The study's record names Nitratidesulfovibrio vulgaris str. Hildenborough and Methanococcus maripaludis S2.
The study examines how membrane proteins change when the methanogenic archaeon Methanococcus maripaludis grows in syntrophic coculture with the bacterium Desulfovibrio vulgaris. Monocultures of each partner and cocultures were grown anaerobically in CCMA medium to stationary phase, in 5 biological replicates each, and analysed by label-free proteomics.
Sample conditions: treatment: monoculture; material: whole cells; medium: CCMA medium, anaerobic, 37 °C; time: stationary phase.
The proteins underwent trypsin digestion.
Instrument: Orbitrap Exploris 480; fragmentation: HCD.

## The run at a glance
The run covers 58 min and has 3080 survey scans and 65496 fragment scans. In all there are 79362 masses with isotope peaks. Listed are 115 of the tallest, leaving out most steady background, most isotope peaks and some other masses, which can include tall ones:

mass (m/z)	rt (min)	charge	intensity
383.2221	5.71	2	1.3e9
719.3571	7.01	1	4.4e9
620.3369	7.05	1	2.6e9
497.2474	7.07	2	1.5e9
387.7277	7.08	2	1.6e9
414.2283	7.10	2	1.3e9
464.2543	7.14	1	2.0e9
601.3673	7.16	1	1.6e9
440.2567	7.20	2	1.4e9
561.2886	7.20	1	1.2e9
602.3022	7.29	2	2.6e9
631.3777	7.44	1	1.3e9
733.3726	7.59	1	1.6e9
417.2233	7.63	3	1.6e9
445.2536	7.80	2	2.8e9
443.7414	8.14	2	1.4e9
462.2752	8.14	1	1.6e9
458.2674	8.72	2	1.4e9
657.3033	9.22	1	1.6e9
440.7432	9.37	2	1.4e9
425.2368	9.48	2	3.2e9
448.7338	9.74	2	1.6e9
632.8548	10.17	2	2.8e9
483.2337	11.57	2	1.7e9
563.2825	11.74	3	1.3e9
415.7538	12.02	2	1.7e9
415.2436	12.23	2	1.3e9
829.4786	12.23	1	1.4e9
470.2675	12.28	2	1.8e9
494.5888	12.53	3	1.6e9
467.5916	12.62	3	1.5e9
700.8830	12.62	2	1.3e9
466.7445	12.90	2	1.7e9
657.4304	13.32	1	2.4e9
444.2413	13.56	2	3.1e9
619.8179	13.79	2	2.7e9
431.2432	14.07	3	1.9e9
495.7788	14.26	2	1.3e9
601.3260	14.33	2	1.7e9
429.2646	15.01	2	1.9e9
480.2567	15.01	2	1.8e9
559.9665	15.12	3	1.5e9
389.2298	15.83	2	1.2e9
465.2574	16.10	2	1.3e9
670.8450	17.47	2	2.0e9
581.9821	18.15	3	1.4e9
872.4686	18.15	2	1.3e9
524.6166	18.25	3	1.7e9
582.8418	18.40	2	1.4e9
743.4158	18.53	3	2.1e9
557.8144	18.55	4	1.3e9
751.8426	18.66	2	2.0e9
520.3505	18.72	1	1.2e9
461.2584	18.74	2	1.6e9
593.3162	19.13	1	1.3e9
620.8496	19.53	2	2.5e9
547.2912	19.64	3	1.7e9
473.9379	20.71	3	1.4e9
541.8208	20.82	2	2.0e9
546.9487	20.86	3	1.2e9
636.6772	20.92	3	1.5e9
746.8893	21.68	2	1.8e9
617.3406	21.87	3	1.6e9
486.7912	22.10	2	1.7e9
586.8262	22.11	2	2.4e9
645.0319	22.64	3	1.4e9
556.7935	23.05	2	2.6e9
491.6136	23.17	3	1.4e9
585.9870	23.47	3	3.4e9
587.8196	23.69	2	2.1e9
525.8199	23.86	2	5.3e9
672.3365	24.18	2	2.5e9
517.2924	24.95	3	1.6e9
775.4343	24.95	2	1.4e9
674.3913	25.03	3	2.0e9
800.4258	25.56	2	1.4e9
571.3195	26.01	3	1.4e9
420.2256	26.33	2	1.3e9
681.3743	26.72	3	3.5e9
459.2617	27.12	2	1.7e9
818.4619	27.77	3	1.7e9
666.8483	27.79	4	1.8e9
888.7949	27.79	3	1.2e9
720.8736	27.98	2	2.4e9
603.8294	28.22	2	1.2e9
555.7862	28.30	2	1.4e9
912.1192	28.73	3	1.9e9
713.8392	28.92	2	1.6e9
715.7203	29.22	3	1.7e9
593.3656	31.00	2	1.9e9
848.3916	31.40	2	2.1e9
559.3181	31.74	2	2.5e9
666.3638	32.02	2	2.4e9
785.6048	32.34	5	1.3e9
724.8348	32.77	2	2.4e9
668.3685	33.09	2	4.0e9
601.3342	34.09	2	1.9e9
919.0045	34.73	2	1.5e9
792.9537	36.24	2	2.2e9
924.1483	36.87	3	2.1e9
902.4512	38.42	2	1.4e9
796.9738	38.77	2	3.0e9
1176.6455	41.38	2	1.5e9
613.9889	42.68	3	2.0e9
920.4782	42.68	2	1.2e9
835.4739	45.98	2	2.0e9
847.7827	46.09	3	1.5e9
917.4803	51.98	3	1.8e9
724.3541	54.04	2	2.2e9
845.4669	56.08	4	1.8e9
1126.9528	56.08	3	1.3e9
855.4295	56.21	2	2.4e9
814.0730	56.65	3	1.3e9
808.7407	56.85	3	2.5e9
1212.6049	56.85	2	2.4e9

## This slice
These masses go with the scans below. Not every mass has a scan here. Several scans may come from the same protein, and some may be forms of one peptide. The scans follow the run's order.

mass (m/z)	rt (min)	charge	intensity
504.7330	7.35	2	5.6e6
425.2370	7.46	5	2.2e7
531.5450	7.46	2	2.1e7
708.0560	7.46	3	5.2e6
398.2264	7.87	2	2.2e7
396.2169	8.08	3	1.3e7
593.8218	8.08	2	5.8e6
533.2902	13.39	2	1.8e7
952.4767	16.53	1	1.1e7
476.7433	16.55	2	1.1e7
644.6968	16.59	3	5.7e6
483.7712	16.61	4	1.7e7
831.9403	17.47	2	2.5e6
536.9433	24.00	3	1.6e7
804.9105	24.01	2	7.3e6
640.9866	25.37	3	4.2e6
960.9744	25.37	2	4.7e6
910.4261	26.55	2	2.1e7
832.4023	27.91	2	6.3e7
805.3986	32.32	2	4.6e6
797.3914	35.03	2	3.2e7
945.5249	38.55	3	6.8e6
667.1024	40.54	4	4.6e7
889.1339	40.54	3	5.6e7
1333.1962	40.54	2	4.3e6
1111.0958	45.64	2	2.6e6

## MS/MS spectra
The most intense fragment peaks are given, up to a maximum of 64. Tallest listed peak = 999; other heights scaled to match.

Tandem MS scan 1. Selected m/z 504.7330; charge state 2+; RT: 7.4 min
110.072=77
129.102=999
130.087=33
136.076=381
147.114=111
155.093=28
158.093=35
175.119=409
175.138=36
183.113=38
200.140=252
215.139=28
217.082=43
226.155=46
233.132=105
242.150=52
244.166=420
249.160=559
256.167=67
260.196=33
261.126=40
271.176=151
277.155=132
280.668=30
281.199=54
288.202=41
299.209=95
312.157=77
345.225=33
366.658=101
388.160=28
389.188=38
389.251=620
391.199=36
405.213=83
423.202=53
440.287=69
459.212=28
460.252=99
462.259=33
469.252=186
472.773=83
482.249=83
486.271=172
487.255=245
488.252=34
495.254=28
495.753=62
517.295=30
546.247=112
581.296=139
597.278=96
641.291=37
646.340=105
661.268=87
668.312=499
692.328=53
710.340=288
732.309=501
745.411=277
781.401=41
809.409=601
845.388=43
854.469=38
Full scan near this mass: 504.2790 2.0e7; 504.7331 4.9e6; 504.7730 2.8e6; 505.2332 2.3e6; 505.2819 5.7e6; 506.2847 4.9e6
Peaks accounted for:
110.072 Imm-H
136.076 Imm-Y
158.093 y1-NH3
175.119 y1
249.160 a2
277.155 b2
366.658 y6^2
391.199 y7-CH4SO^2
423.202 y7^2
459.212 y3
482.249 y4-CH4SO
546.247 y4
597.278 y5-CH4SO
661.268 y5
668.312 y6-CH4SO
732.309 y6
845.388 y7
Best hit: YIADSHM(ox)R [99%]

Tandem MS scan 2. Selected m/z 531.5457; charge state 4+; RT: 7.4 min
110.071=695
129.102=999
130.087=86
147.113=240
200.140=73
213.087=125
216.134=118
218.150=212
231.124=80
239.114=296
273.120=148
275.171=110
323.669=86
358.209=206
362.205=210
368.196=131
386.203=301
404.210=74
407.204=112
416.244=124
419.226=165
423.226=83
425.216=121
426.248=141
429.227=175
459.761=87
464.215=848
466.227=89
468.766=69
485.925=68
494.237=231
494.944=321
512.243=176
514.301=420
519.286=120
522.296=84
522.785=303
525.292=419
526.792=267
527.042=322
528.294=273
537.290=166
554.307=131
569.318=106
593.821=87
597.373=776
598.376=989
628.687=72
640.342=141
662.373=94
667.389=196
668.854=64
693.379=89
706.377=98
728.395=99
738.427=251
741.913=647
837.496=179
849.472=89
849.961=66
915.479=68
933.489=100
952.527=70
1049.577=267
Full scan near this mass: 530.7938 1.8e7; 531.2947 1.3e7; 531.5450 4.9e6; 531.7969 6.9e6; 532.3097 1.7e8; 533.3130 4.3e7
Peaks accounted for:
110.071 Imm-H
129.102 y1-H2O
130.087 y1-NH3
147.113 y1
200.140 y2-H2O
213.087 internal PD
216.134 internal SK
218.150 y2
239.114 b2
407.204 b4-H2O
425.216 b4
426.248 y4
429.227 b12^3
459.761 b9-H2O^2
468.766 b9^2
485.925 b14^3
494.237 b5-H2O
494.944 y14^3
512.243 b5
525.292 y10^2
526.792 parent-H2O^4
527.042 parent-NH3^4
528.294 b10-H2O^2
554.307 y5
593.821 y11^2
628.687 y18^3
640.342 b6
662.373 y19^3
667.389 y6
728.395 b14^2
738.427 y7
741.913 y14^2
837.496 y8
849.472 y16^2
952.527 y9
1049.577 y10
Best hit: HTSVSKPAKHPDVALQHAAK isolated at M+1 [99%]

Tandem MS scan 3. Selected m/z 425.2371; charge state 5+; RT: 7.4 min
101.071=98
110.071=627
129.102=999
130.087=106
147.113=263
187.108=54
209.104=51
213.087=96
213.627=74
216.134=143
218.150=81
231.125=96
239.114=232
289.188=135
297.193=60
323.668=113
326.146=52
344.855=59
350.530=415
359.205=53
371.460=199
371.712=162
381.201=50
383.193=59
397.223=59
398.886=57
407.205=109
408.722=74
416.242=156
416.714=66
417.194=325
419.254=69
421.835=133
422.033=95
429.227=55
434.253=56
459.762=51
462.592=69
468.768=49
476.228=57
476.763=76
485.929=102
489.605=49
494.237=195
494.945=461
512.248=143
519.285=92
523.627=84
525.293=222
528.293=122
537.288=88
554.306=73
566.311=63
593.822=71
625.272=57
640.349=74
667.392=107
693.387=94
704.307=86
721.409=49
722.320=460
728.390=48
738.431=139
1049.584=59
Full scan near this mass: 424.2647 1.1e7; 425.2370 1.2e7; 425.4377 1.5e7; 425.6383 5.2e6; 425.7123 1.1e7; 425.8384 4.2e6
Peaks accounted for:
101.071 Imm-Q
110.071 Imm-H
129.102 y1-H2O
130.087 y1-NH3
147.113 y1
187.108 internal SV
209.104 internal HA
213.087 internal PD
213.627 y4^2
216.134 internal SK
218.150 y2
239.114 b2
289.188 y3
297.193 internal KPA
326.146 b3
350.530 y10^3
383.193 internal PDVA
407.205 b4-H2O
419.254 y8^2
421.835 parent-NH3^5
422.033 parent-NH3^5 isotope
429.227 b12^3
434.253 internal PAKH
459.762 b9-H2O^2
462.592 y13^3
468.768 b9^2
476.763 y9^2
485.929 b14^3
494.237 b5-H2O
494.945 y14^3
512.248 b5
523.627 b15^3
525.293 y10^2
528.293 b10-H2O^2
554.306 y5
566.311 b16^3
593.822 y11^2
640.349 b6
667.392 y6
693.387 y13^2
728.390 b14^2
738.431 y7
1049.584 y10
Best hit: HTSVSKPAKHPDVALQHAAK [99%]

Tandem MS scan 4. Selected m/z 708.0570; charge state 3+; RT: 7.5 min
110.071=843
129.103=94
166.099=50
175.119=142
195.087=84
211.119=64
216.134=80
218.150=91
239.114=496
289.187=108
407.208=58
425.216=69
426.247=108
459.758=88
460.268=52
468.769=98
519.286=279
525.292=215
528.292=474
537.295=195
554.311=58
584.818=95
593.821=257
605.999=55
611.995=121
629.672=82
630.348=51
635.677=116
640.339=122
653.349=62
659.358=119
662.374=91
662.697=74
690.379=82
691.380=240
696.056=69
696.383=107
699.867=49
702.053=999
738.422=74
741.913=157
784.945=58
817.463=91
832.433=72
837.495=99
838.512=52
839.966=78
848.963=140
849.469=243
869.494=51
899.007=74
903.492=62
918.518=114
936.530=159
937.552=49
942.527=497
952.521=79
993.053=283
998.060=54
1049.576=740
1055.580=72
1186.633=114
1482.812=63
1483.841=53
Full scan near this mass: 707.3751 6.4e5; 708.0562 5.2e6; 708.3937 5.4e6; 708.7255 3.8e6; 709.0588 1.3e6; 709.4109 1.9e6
The same neutral mass as scan 3, at another charge and at about the same time. The peaks in common include scan 3's b9^2, y2, y3, y5, y7, y10, y10^2 and y11^2.
Peaks accounted for:
110.071 Imm-H
129.103 y1-H2O
211.119 a2
216.134 internal SK
218.150 y2
239.114 b2
289.187 y3
407.208 b4-H2O
425.216 b4
426.247 y4
459.758 b9-H2O^2
468.769 b9^2
525.292 y10^2
528.292 b10-H2O^2
537.295 b10^2
554.311 y5
584.818 y11-H2O^2
593.821 y11^2
640.339 b6
662.374 y19^3
702.053 parent-H2O^3
738.422 y7
741.913 y14^2
837.495 y8
839.966 b16-H2O^2
848.963 b16^2
849.469 y16^2
899.007 y17^2
918.518 b9-H2O
936.530 b9
942.527 y18^2
952.521 y9
993.053 y19^2
1049.576 y10
1055.580 b10-H2O
1186.633 y11
1482.812 y14
Best hit: HTSVSKPAKHPDVALQHAAK [99%]

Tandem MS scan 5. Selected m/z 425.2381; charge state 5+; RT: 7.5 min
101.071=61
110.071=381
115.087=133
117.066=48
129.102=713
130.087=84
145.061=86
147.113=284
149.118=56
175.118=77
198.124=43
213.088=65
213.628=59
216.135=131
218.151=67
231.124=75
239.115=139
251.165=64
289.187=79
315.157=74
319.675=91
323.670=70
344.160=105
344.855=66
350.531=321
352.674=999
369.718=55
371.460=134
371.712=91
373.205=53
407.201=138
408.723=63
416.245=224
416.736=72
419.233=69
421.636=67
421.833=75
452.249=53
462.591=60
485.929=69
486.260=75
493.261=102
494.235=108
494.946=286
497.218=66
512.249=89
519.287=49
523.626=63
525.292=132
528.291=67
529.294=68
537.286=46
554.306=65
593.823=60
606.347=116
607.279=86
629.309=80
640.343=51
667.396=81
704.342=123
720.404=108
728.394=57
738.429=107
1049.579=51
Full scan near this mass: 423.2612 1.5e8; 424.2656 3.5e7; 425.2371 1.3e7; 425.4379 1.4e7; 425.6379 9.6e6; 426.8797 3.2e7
The same neutral mass as scan 4, in a different charge state and at about the same time. Recurring here: that scan's b6, y2, y3, y5, y7, y10, y10^2 and y11^2.
Peaks accounted for:
101.071 Imm-Q
110.071 Imm-H
129.102 y1-H2O
130.087 y1-NH3
147.113 y1
198.124 internal SK-H2O
213.088 internal PD
213.628 y4^2
216.135 internal SK
218.151 y2
239.115 b2
289.187 y3
350.531 y10^3
369.718 y7^2
407.201 b4-H2O
421.636 parent-H2O^5
421.833 parent-NH3^5
462.591 y13^3
485.929 b14^3
486.260 b14^3 isotope
494.235 b5-H2O
494.946 y14^3
512.249 b5
523.626 b15^3
525.292 y10^2
528.291 b10-H2O^2
554.306 y5
593.823 y11^2
640.343 b6
667.396 y6
728.394 b14^2
738.429 y7
1049.579 y10
Best hit: HTSVSKPAKHPDVALQHAAK [99%]

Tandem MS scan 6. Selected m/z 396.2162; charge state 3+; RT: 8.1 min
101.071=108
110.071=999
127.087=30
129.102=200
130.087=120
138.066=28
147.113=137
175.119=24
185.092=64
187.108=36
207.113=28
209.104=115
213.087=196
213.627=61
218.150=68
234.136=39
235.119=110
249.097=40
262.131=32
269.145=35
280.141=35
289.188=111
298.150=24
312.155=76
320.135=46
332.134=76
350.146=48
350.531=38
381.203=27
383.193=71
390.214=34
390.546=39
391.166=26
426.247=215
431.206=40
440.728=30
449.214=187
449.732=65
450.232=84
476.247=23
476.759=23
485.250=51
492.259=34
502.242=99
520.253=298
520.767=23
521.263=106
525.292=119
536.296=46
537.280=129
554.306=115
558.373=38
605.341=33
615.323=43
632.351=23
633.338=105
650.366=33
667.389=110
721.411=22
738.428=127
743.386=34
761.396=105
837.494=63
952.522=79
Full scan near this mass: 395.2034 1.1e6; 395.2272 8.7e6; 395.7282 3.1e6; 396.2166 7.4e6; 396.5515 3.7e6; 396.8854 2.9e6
Compared with scan 3, this peptide measures about 935.52 Da lighter. The peaks in common include scan 3's y2, y3, y4^2, y5, y6, y7, y10^2 and y10^3.
Peaks accounted for:
101.071 Imm-Q
110.071 Imm-H
129.102 y1-H2O
130.087 y1-NH3
147.113 y1
185.092 internal PD-CO
209.104 internal HA
213.087 internal PD
213.627 y4^2
218.150 y2
235.119 b2
269.145 y5-NH3^2
280.141 internal HAA
289.188 y3
312.155 internal PDV
332.134 b3-H2O
350.146 b3
350.531 y10^3
381.203 b7^2
383.193 internal PDVA
390.214 parent-H2O^3
390.546 parent-H2O^3 isotope
426.247 y4
431.206 b4-H2O
440.728 b8-H2O^2
449.214 b4
449.732 b8^2
476.247 b9-H2O^2
485.250 b9^2
492.259 a5
502.242 b5-H2O
520.253 b5
520.767 b10^2
525.292 y10^2
537.280 y5-NH3
554.306 y5
605.341 a6
615.323 b6-H2O
633.338 b6
650.366 y6-NH3
667.389 y6
738.428 y7
743.386 b7-H2O
761.396 b7
837.494 y8
952.522 y9
Best hit: HPDVALQHAAK [99%]

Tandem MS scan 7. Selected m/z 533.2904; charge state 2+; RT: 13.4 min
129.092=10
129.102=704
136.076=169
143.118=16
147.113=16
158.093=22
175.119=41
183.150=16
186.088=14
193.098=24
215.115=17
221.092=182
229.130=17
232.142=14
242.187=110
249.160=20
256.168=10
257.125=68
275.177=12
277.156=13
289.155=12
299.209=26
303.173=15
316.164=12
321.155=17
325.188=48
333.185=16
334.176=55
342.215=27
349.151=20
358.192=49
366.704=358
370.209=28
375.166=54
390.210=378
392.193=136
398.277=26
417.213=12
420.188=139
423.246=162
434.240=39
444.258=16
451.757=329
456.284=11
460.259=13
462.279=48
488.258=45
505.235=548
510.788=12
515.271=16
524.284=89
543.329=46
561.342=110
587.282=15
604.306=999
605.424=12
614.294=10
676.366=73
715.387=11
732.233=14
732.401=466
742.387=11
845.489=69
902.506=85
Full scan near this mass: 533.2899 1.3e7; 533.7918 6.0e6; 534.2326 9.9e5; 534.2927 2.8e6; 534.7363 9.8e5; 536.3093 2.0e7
Peaks accounted for:
136.076 Imm-Y
158.093 y1-NH3
175.119 y1
193.098 a2
215.115 y2-NH3
221.092 b2
232.142 y2
242.187 internal LK
299.209 internal GLK
316.164 b3-H2O
333.185 y3
334.176 b3
358.192 b7-H2O^2
366.704 y7^2
390.210 y4
398.277 internal GLKV
423.246 y8^2
444.258 b4-H2O
451.757 y9^2
456.284 internal LKVD
505.235 y5
524.284 parent-H2O^2
543.329 b5-H2O
561.342 b5
587.282 y6-NH3
604.306 y6
676.366 b6
732.401 y7
845.489 y8
902.506 y9
Best hit: YGLKVDGTGR [99%]

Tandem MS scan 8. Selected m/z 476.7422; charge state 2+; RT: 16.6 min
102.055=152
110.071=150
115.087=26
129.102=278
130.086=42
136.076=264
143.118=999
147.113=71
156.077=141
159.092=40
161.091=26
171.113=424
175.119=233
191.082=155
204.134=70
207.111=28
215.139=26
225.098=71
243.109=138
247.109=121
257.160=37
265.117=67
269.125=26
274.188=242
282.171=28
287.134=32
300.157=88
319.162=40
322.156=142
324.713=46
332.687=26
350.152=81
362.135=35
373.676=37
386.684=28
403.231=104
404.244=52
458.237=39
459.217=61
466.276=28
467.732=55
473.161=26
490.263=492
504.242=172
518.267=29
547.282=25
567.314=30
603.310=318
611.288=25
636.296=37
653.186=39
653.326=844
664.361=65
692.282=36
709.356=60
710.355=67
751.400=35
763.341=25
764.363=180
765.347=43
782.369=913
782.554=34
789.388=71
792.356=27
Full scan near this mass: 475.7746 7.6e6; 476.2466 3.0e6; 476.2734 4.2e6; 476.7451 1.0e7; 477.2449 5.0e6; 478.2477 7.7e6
Peaks accounted for:
102.055 Imm-E
136.076 Imm-Y
143.118 a2
171.113 b2
175.119 y1
257.160 y2-NH3
274.188 y2
300.157 b3
403.231 y3
467.732 parent-H2O^2
490.263 y4
636.296 y5-NH3
653.326 y5
764.363 y6-H2O
765.347 y6-NH3
782.369 y6
Best hit: GLEYSEVR [99%]

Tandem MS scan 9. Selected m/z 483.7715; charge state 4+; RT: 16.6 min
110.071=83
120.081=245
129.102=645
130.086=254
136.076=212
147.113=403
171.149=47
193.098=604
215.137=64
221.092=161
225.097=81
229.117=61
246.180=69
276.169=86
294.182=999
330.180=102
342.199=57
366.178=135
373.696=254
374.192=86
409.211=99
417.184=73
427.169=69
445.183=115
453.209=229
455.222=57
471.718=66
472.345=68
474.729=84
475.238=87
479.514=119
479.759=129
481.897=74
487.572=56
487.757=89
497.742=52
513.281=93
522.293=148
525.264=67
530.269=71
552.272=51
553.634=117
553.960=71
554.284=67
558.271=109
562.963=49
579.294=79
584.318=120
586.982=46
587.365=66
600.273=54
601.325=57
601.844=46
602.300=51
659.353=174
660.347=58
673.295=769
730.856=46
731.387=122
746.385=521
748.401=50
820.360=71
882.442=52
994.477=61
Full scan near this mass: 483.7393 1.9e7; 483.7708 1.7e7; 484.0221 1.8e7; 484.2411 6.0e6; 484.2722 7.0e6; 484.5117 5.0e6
Peaks accounted for:
120.081 Imm-F
129.102 y1-H2O
130.086 y1-NH3
147.113 y1
246.180 y2
342.199 internal DLL
472.345 y4
479.514 parent-NH3^4
487.572 b12^3
487.757 b8^2
513.281 b4
525.264 b13^3
552.272 b9^2
562.963 b14^3
584.318 b5
587.365 y5
730.856 b12^2
731.387 b6
Best hit: LRENAFKDENKDLLVK [99%]

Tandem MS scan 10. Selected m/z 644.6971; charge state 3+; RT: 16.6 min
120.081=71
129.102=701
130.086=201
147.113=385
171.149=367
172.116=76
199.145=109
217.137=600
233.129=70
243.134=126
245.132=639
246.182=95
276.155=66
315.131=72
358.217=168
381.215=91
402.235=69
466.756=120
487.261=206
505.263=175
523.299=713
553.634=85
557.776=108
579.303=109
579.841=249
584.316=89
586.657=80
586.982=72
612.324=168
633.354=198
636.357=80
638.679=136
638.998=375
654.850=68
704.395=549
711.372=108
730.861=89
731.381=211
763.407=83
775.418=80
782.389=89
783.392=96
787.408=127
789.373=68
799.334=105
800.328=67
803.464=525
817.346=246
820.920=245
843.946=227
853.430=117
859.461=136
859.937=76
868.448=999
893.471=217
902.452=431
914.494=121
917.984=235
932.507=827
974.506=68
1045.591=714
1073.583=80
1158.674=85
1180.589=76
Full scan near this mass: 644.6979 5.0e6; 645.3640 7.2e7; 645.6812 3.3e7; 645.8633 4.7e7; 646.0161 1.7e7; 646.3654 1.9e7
Same neutral mass as scan 9, at another charge and at about the same time. Shared peaks include that scan's b5, b6, b12^2, y1 and y2.
Peaks accounted for:
120.081 Imm-F
129.102 y1-H2O
130.086 y1-NH3
147.113 y1
246.182 y2
584.316 b5
730.861 b12^2
731.381 b6
787.408 b13^2
843.946 b14^2
893.471 b15^2
974.506 b8
1073.583 y9
Best hit: LRENAFKDENKDLLVK [90%]
Looks chimeric with: MLIEVAKTQEK (2+), giving b2 245.132, y2 276.155, b3 358.217, b4 487.261, y4 505.263, y5 633.354, y6 704.395, y7 803.464, y8 932.507, y9 1045.591, y10 1158.674

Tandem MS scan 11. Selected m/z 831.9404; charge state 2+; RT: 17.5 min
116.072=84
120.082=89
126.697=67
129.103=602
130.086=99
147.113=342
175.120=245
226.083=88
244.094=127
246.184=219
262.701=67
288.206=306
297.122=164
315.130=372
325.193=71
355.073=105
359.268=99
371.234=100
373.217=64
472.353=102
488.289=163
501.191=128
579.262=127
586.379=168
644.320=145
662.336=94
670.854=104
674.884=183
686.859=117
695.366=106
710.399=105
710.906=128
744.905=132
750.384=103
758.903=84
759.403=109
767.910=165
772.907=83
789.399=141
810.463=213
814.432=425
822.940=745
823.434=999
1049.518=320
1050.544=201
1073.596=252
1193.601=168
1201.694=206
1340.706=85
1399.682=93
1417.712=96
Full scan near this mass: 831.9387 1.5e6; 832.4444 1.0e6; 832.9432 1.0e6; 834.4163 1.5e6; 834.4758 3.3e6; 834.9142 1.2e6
Relative to scan 9, the neutral mass is about 269.19 Da lighter. Shared peaks include that scan's y1, y2 and y4. Shifted by that mass: that scan's b4 to 244.094 (b2 here), b5 to 315.130 (b3 here).
Peaks accounted for:
120.082 Imm-F
129.103 y1-H2O
130.086 y1-NH3
147.113 y1
226.083 b2-H2O
244.094 b2
246.184 y2
297.122 b3-H2O
315.130 b3
359.268 y3
472.353 y4
674.884 y11^2
710.399 y12^2
710.906 y12^2 isotope
750.384 b13-NH3^2
758.903 y13-NH3^2
759.403 y13-NH3^2 isotope
822.940 parent-H2O^2
823.434 parent-NH3^2
1073.596 y9
1201.694 y10
1399.682 b12-H2O
1417.712 b12
Best hit: ENAFKDENKDLLVK [99%]

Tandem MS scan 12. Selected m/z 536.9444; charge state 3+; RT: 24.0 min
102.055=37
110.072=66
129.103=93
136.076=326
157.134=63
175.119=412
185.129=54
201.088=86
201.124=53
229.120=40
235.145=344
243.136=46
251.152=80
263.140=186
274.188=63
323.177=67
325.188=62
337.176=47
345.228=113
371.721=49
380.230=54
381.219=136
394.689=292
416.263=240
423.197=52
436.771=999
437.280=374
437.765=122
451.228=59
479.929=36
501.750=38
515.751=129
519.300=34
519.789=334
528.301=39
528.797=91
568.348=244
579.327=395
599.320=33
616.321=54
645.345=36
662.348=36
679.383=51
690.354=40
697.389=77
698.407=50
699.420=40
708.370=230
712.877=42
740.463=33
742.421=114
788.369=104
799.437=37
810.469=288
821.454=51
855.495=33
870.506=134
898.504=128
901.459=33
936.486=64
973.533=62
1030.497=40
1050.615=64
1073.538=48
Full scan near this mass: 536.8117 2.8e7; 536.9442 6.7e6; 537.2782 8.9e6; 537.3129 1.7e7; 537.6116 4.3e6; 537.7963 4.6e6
Peaks accounted for:
102.055 Imm-E
110.072 Imm-H
136.076 Imm-Y
175.119 y1
274.188 y2
337.176 b6^2
345.228 y3
394.689 b7^2
416.263 y4
423.197 b4
451.228 b8^2
515.751 b9^2
579.327 y5
662.348 y11^2
690.354 y6-H2O
708.370 y6
788.369 b7
821.454 y7
901.459 b8
936.486 y8
1030.497 b9
1073.538 y9
Best hit: GDIHLHDLEYAAVR [99%]

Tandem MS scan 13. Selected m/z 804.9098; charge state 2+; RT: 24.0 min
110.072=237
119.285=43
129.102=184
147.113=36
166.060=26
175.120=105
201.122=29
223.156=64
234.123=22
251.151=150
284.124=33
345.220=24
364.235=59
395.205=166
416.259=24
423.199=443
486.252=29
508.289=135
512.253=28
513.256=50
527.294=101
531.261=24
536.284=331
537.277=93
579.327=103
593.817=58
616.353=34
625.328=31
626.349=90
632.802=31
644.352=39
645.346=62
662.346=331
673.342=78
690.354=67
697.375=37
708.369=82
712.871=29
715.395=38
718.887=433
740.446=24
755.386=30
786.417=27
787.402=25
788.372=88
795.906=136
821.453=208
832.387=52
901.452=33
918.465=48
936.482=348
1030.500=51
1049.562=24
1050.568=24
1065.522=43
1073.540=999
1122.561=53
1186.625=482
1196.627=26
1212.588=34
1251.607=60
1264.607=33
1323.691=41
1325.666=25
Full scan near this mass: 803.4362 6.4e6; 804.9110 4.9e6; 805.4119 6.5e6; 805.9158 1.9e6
Same neutral mass as scan 12, in a different charge state and at about the same time. Recurring here: that scan's y1, y4, y5, y6, y7, y8, y9 and y11^2.
Peaks accounted for:
110.072 Imm-H
175.120 y1
223.156 internal IH-CO
251.151 internal IH
364.235 internal IHL
395.205 a4
416.259 y4
423.199 b4
508.289 a5
536.284 b5
537.277 y9^2
579.327 y5
593.817 y10^2
632.802 b11^2
645.346 a6
662.346 y11^2
673.342 b6
690.354 y6-H2O
708.369 y6
718.887 y12^2
788.372 b7
795.906 parent-H2O^2
821.453 y7
901.452 b8
918.465 y8-H2O
936.482 y8
1030.500 b9
1073.540 y9
1186.625 y10
1264.607 b11
1323.691 y11
Best hit: GDIHLHDLEYAAVR [99%]

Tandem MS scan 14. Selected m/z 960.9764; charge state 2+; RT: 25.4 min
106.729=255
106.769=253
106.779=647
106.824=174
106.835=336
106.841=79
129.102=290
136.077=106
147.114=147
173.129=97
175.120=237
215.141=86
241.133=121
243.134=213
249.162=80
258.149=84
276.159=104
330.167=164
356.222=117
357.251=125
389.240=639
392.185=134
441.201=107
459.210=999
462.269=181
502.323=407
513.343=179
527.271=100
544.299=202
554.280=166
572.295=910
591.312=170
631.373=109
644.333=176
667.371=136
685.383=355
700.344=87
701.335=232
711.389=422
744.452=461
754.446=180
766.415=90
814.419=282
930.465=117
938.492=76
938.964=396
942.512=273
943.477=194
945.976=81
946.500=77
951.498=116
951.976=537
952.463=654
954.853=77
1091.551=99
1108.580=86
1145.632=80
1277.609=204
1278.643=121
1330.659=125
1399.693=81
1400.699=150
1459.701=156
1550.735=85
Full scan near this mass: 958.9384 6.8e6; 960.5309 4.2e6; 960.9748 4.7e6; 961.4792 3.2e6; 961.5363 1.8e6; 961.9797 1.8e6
Peaks accounted for:
175.120 y1
241.133 b2-NH3
462.269 y4
591.312 y5
644.333 b6
951.976 parent-H2O^2
952.463 parent-NH3^2
1091.551 y10
1277.609 y11
1330.659 b12
1459.701 b13
1550.735 y14
Best hit: TRLSGEWGNSIEESSLR [90%]

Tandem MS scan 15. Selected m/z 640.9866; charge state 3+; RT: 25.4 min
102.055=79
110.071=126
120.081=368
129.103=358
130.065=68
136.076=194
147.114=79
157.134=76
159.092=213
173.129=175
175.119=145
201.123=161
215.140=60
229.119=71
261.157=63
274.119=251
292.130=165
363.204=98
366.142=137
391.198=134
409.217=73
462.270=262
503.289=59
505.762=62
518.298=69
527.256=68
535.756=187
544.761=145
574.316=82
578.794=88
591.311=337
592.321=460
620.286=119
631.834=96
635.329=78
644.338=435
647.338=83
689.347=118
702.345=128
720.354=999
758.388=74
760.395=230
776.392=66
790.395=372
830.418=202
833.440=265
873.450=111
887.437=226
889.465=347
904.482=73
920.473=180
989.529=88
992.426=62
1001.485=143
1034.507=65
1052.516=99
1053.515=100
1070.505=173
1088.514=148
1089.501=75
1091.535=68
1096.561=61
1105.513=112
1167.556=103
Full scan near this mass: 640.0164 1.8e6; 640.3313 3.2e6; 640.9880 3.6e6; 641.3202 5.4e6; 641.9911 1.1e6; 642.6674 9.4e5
Same neutral mass as scan 14, at another charge and at about the same time. Shared peaks include scan 14's b6, y1, y4, y5 and y10.
Peaks accounted for:
102.055 Imm-E
159.092 Imm-W
173.129 internal LS-CO
175.119 y1
201.123 internal LS
462.270 y4
535.756 b10-H2O^2
544.761 b10^2
591.311 y5
644.338 b6
702.345 y6-H2O
720.354 y6
830.418 b7
833.440 y7
887.437 b8
920.473 y8
1001.485 b9
1034.507 y9
1070.505 b10-H2O
1088.514 b10
1091.535 y10
Best hit: TRLSGEWGNSIEESSLR [99%]
Looks chimeric with: GSFVVGITEENK (2+), giving y1 147.114, y2 261.157, b3 292.130, b4 391.198, y5 620.286, y7 790.395, y8 889.465

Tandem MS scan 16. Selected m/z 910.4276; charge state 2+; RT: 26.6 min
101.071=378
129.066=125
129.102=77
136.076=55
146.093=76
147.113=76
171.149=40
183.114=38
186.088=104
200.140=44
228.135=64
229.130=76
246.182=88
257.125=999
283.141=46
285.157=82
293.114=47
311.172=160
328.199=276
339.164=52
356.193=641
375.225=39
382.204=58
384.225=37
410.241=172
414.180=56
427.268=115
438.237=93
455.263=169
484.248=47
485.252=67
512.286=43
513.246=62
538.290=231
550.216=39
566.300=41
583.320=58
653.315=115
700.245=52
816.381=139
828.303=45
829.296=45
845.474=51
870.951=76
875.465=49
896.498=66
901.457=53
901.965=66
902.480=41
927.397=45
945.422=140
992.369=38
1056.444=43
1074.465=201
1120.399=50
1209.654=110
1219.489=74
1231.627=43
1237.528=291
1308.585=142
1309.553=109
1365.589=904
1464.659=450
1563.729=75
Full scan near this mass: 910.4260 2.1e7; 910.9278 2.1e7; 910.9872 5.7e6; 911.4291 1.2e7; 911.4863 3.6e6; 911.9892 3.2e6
Peaks accounted for:
101.071 a2
129.066 b2
129.102 y1-H2O
136.076 Imm-Y
147.113 y1
186.088 internal GQ
200.140 internal QV-CO
228.135 internal QV
229.130 a3
246.182 y2
257.125 b3
285.157 internal GQV
293.114 internal YE
328.199 a4
339.164 b4-NH3
356.193 b4
375.225 y3
384.225 internal GQVV
427.268 a5
438.237 b5-NH3
455.263 b5
512.286 b6
538.290 y4
566.300 b7-NH3
583.320 b7
653.315 y5
816.381 y6
945.422 y7
1074.465 y8
1237.528 y9
1365.589 y11
1464.659 y12
1563.729 y13
Best hit: AGQVVGAYEEYDYEVK [99%]

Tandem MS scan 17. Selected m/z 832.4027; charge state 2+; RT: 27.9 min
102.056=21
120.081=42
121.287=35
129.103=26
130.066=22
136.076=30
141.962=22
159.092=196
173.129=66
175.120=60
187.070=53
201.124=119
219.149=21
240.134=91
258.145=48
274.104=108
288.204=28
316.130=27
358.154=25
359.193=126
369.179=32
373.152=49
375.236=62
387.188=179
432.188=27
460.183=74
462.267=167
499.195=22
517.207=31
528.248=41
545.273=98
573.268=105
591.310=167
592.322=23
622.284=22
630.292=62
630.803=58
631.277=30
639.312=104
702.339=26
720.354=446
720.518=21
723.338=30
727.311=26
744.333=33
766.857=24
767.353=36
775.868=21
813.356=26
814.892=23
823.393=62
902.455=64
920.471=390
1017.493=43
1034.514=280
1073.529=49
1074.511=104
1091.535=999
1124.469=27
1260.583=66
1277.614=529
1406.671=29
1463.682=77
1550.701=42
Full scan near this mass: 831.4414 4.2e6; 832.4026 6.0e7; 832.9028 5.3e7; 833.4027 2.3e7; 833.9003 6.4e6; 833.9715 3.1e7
Compared with scan 15, the neutral mass is about 257.15 Da lighter. The peaks in common include that scan's y1, y4, y5, y6, y8, y9 and y10. Moved by the same mass: that scan's b6 to 387.188 (b4 here), b7 to 573.268 (b5 here), b8 to 630.292 (b6 here), b9 to 744.333 (b7 here).
Peaks accounted for:
102.056 Imm-E
159.092 Imm-W
173.129 a2
175.120 y1
187.070 internal GE
201.124 b2
240.134 b3-H2O
258.145 b3
274.104 internal SGE
288.204 y2
316.130 internal EW
358.154 internal WGN
359.193 a4
369.179 b4-H2O
373.152 internal GEW
375.236 y3
387.188 b4
460.183 internal SGEW
462.267 y4
545.273 a5
573.268 b5
591.310 y5
630.292 b6
630.803 y11-NH3^2
639.312 y11^2
702.339 y6-H2O
720.354 y6
723.338 y13-H2O^2
727.311 b7-NH3
744.333 b7
766.857 y14-H2O^2
767.353 y14-NH3^2
813.356 b8-H2O
823.393 parent-H2O^2
902.455 y8-H2O
920.471 y8
1017.493 y9-NH3
1034.514 y9
1073.529 y10-H2O
1074.511 y10-NH3
1091.535 y10
1260.583 y11-NH3
1277.614 y11
1406.671 y12
1463.682 y13
1550.701 y14
Best hit: LSGEWGNSIEESSLR [99%]

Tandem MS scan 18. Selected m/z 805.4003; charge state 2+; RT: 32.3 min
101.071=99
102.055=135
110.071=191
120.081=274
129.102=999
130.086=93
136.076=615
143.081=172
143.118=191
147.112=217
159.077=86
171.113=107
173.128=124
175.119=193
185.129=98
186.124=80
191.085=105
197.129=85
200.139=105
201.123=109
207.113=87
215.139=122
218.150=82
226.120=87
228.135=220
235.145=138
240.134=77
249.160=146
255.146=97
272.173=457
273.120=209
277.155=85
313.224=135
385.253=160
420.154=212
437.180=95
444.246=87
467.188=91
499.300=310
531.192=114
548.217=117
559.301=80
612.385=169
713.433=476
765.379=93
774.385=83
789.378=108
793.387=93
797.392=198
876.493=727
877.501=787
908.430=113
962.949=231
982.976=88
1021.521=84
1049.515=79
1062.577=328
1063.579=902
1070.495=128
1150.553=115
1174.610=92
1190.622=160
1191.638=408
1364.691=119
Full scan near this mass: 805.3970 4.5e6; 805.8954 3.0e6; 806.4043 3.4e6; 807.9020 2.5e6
Peaks accounted for:
101.071 Imm-Q
136.076 Imm-Y
159.077 b2
175.119 y1
255.146 y2-NH3
272.173 y2
273.120 b3
385.253 y3
420.154 b4
499.300 y4
531.192 b5-NH3
548.217 b5
612.385 y5
713.433 y6
876.493 y7
877.501 y7 isotope
1062.577 y8
Best hit: TGNM(ox)QWYTINLPR [50%]; or TGNM(ox)QWYTLNLPR [50%]
Leucine and isoleucine cannot be told apart here.

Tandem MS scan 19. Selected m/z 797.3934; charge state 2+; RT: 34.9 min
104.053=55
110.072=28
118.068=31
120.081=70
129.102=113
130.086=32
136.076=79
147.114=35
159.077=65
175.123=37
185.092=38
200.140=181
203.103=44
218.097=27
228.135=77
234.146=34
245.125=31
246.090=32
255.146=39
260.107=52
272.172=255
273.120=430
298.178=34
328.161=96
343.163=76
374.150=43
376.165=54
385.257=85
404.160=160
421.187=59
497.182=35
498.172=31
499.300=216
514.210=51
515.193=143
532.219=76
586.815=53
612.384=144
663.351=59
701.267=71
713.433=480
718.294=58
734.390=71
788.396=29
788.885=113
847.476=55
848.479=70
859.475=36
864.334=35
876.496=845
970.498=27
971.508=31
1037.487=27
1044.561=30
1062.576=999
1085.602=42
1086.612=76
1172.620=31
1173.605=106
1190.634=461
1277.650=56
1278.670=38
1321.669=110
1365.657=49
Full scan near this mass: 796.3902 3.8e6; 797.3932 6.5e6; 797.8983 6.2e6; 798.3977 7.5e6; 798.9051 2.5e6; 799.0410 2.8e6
Peaks accounted for:
104.053 Imm-M
136.076 Imm-Y
159.077 b2
200.140 internal IN-CO
218.097 internal NM-CO
228.135 internal IN
245.125 a3
246.090 internal NM
255.146 y2-NH3
260.107 internal MQ
272.172 y2
273.120 b3
374.150 internal NMQ
376.165 a4
385.257 y3
404.160 b4
499.300 y4
514.210 b5-H2O
515.193 b5-NH3
532.219 b5
586.815 y9-H2O^2
612.384 y5
701.267 b6-NH3
713.433 y6
718.294 b6
788.396 parent-H2O^2
788.885 parent-NH3^2
859.475 y7-NH3
864.334 b7-NH3
876.496 y7
1044.561 y8-H2O
1062.576 y8
1172.620 y9-H2O
1173.605 y9-NH3
1190.634 y9
1321.669 y10
Best hit: TGNMQWYTINLPR [45%]; or TGNMQWYTLNLPR [45%]
Leucine and isoleucine cannot be told apart here.

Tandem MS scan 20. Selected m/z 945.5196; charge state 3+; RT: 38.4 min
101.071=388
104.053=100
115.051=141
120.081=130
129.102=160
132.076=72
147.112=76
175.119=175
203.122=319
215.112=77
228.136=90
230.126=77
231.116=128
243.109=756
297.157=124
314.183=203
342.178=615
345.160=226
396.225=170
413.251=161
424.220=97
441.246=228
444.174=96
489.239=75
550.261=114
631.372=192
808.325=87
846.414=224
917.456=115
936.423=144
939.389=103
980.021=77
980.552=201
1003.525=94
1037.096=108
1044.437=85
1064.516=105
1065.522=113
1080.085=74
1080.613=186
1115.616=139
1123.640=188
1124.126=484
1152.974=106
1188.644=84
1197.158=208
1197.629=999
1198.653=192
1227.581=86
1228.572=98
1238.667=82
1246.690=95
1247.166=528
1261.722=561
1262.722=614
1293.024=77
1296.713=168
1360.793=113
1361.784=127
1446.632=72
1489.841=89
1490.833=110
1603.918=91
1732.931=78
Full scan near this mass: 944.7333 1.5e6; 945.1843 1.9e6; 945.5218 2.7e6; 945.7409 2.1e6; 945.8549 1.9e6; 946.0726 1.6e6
Peaks accounted for:
101.071 Imm-Q
115.051 b2
120.081 Imm-F
129.102 y1-H2O
147.112 y1
215.112 a3
228.136 internal QV
243.109 b3
314.183 a4
342.178 b4
413.251 a5
424.220 b5-NH3
441.246 b5
489.239 internal VPEY
631.372 y6
980.552 y17^2
1037.096 y18^2
1080.613 y19^2
1115.616 y20-NH3^2
1124.126 y20^2
1188.644 y21-H2O^2
1197.629 y21^2
1238.667 y22-NH3^2
1247.166 y22^2
1261.722 y11
1262.722 y11 isotope
1296.713 y23^2
1360.793 y12
1489.841 y13
1490.833 y13 isotope
Best hit: GGQVVFSSIN(deam)LELEVPEYLKGKDAIK [60%]

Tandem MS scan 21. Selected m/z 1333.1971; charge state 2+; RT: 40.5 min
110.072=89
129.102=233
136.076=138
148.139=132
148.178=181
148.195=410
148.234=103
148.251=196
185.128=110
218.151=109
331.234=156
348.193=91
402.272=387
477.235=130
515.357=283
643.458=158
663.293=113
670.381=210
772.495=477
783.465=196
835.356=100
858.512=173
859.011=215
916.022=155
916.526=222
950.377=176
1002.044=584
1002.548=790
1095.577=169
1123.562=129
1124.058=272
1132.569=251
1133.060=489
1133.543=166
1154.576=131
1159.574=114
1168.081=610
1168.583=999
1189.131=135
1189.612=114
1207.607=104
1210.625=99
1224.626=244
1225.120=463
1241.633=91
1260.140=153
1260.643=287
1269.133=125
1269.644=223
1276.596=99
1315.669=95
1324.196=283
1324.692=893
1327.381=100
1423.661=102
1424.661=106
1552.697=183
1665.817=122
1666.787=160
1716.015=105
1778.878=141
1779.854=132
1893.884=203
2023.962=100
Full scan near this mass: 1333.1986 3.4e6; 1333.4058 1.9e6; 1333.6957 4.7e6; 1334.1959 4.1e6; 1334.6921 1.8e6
Peaks accounted for:
129.102 y1-H2O
136.076 Imm-Y
185.128 b2
218.151 y2
331.234 y3
348.193 b3
402.272 y4
477.235 b4
515.357 y5
643.458 y6
663.293 b6
772.495 y7
835.356 b8
858.512 y15^2
859.011 y15^2 isotope
916.022 y16^2
916.526 y16^2 isotope
950.377 b9
1002.044 y18^2
1002.548 y18^2 isotope
1123.562 b20-H2O^2
1124.058 b20-NH3^2
1132.569 b20^2
1159.574 b21-NH3^2
1168.081 b21^2
1168.583 b21^2 isotope
1224.626 b22^2
1225.120 b22^2 isotope
1260.140 b23^2
1260.643 b23^2 isotope
1276.596 b12
1324.196 parent-H2O^2
1324.692 parent-NH3^2
1423.661 b13
1424.661 b13 isotope
1552.697 b14
1716.015 y15
1778.878 b16
1893.884 b17
Best hit: IAYEADGDDGRLFEILDEKLAIAK [99%]

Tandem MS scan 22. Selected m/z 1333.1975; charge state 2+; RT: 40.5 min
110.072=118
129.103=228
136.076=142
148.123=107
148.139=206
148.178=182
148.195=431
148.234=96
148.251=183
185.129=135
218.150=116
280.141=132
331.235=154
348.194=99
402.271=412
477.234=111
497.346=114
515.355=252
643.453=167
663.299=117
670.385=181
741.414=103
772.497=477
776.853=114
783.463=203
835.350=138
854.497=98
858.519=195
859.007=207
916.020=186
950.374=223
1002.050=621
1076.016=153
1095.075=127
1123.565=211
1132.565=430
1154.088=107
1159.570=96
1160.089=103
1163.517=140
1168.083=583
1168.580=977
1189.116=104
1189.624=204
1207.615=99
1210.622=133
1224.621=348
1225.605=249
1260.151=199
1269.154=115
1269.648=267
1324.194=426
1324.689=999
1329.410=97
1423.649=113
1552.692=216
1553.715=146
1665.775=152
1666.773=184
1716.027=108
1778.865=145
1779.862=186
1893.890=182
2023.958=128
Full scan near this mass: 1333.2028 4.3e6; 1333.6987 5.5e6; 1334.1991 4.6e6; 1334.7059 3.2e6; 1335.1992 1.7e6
Same precursor as scan 21 and at about the same time. The peaks in common include scan 21's y4, y5, y6, y7, y15, y15^2, y16^2 and y18^2.
Peaks accounted for:
129.103 y1-H2O
136.076 Imm-Y
185.129 b2
218.150 y2
331.235 y3
348.194 b3
402.271 y4
477.234 b4
515.355 y5
643.453 y6
663.299 b6
772.497 y7
776.853 b14^2
835.350 b8
858.519 y15^2
916.020 y16^2
950.374 b9
1002.050 y18^2
1076.016 b19^2
1095.075 y20^2
1123.565 b20-H2O^2
1132.565 b20^2
1159.570 b21-NH3^2
1163.517 b11
1168.083 b21^2
1168.580 b21^2 isotope
1224.621 b22^2
1260.151 b23^2
1324.194 parent-H2O^2
1324.689 parent-NH3^2
1423.649 b13
1552.692 b14
1665.775 b15
1666.773 b15 isotope
1716.027 y15
1778.865 b16
1779.862 b16 isotope
1893.890 b17
Best hit: IAYEADGDDGRLFEILDEKLAIAK [99%]

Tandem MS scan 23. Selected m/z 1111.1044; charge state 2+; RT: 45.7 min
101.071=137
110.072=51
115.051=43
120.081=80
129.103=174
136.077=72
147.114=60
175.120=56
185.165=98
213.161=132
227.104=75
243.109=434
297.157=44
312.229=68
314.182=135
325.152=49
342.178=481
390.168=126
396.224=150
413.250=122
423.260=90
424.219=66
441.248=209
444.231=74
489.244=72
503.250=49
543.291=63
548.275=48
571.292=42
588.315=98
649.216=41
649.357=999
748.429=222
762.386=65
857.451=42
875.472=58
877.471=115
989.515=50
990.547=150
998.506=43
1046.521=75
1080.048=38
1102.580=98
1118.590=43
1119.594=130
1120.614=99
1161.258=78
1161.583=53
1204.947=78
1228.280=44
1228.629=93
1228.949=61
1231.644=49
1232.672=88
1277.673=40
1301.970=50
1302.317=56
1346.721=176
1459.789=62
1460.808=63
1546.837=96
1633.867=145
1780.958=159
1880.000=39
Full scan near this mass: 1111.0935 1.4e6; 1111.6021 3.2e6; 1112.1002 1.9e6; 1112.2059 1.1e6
Peaks accounted for:
101.071 Imm-Q
115.051 b2
120.081 Imm-F
129.103 y1-H2O
136.077 Imm-Y
147.114 y1
227.104 internal PE
243.109 b3
314.182 a4
325.152 b4-NH3
342.178 b4
390.168 internal PEY
413.250 a5
423.260 y3
424.219 b5-NH3
441.248 b5
503.250 internal PEYL
571.292 b6-NH3
588.315 b6
649.357 y5
748.429 y6
762.386 b8
857.451 b9-H2O
875.472 b9
877.471 y7
989.515 b10
990.547 y8
1102.580 b11
1119.594 y9
1231.644 b12
1232.672 y10
1346.721 y11
1459.789 y12
1546.837 y13
1633.867 y14
1780.958 y15
1880.000 y16
Best hit: GGQVVFSSINLELEVPEYLK [90%]

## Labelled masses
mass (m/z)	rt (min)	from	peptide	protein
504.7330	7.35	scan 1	YIADSHM(ox)R	nrdD
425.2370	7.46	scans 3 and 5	HTSVSKPAKHPDVALQHAAK	nrdD
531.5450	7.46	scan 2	HTSVSKPAKHPDVALQHAAK isolated at M+1	nrdD
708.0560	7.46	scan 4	HTSVSKPAKHPDVALQHAAK	nrdD
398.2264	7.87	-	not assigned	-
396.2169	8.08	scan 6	HPDVALQHAAK	nrdD
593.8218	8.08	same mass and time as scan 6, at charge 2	HPDVALQHAAK	nrdD
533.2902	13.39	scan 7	YGLKVDGTGR	nrdD
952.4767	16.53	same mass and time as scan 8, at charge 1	GLEYSEVR	nrdD
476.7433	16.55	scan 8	GLEYSEVR	nrdD
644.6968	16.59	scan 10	LRENAFKDENKDLLVK	nrdD
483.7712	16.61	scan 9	LRENAFKDENKDLLVK	nrdD
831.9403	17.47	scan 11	ENAFKDENKDLLVK	nrdD
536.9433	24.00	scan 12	GDIHLHDLEYAAVR	nrdD
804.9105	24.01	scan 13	GDIHLHDLEYAAVR	nrdD
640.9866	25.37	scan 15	TRLSGEWGNSIEESSLR	nrdD
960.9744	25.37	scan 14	TRLSGEWGNSIEESSLR	nrdD
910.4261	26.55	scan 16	AGQVVGAYEEYDYEVK	nrdD
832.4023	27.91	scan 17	LSGEWGNSIEESSLR	nrdD
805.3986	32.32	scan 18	TGNM(ox)QWYTINLPR (I or L uncertain)	nrdD
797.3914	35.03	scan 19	TGNMQWYTINLPR (I or L uncertain)	nrdD
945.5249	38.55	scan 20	GGQVVFSSIN(deam)LELEVPEYLKGKDAIK (uncertain)	nrdD, if the peptide is right
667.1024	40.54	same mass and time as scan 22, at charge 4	IAYEADGDDGRLFEILDEKLAIAK	nrdD
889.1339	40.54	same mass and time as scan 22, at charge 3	IAYEADGDDGRLFEILDEKLAIAK	nrdD
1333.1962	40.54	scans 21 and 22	IAYEADGDDGRLFEILDEKLAIAK	nrdD
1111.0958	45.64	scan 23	GGQVVFSSINLELEVPEYLK	nrdD

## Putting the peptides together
- Scans 1, 2, 3, 4, 5, 6, 7, 8, 9, 10, 11, 12, 13, 14, 15, 16, 17, 18, 19, 21, 22 and 23: 14 peptides of Anaerobic Ribonucleoside-triphosphate reductase (nrdD, Q6M0P2). These scans cover residues 220-241, 255-284, 312-319, 337-356, 363-378, 407-422 and 454-507 of its 770 residues. Scan 20 may belong here too.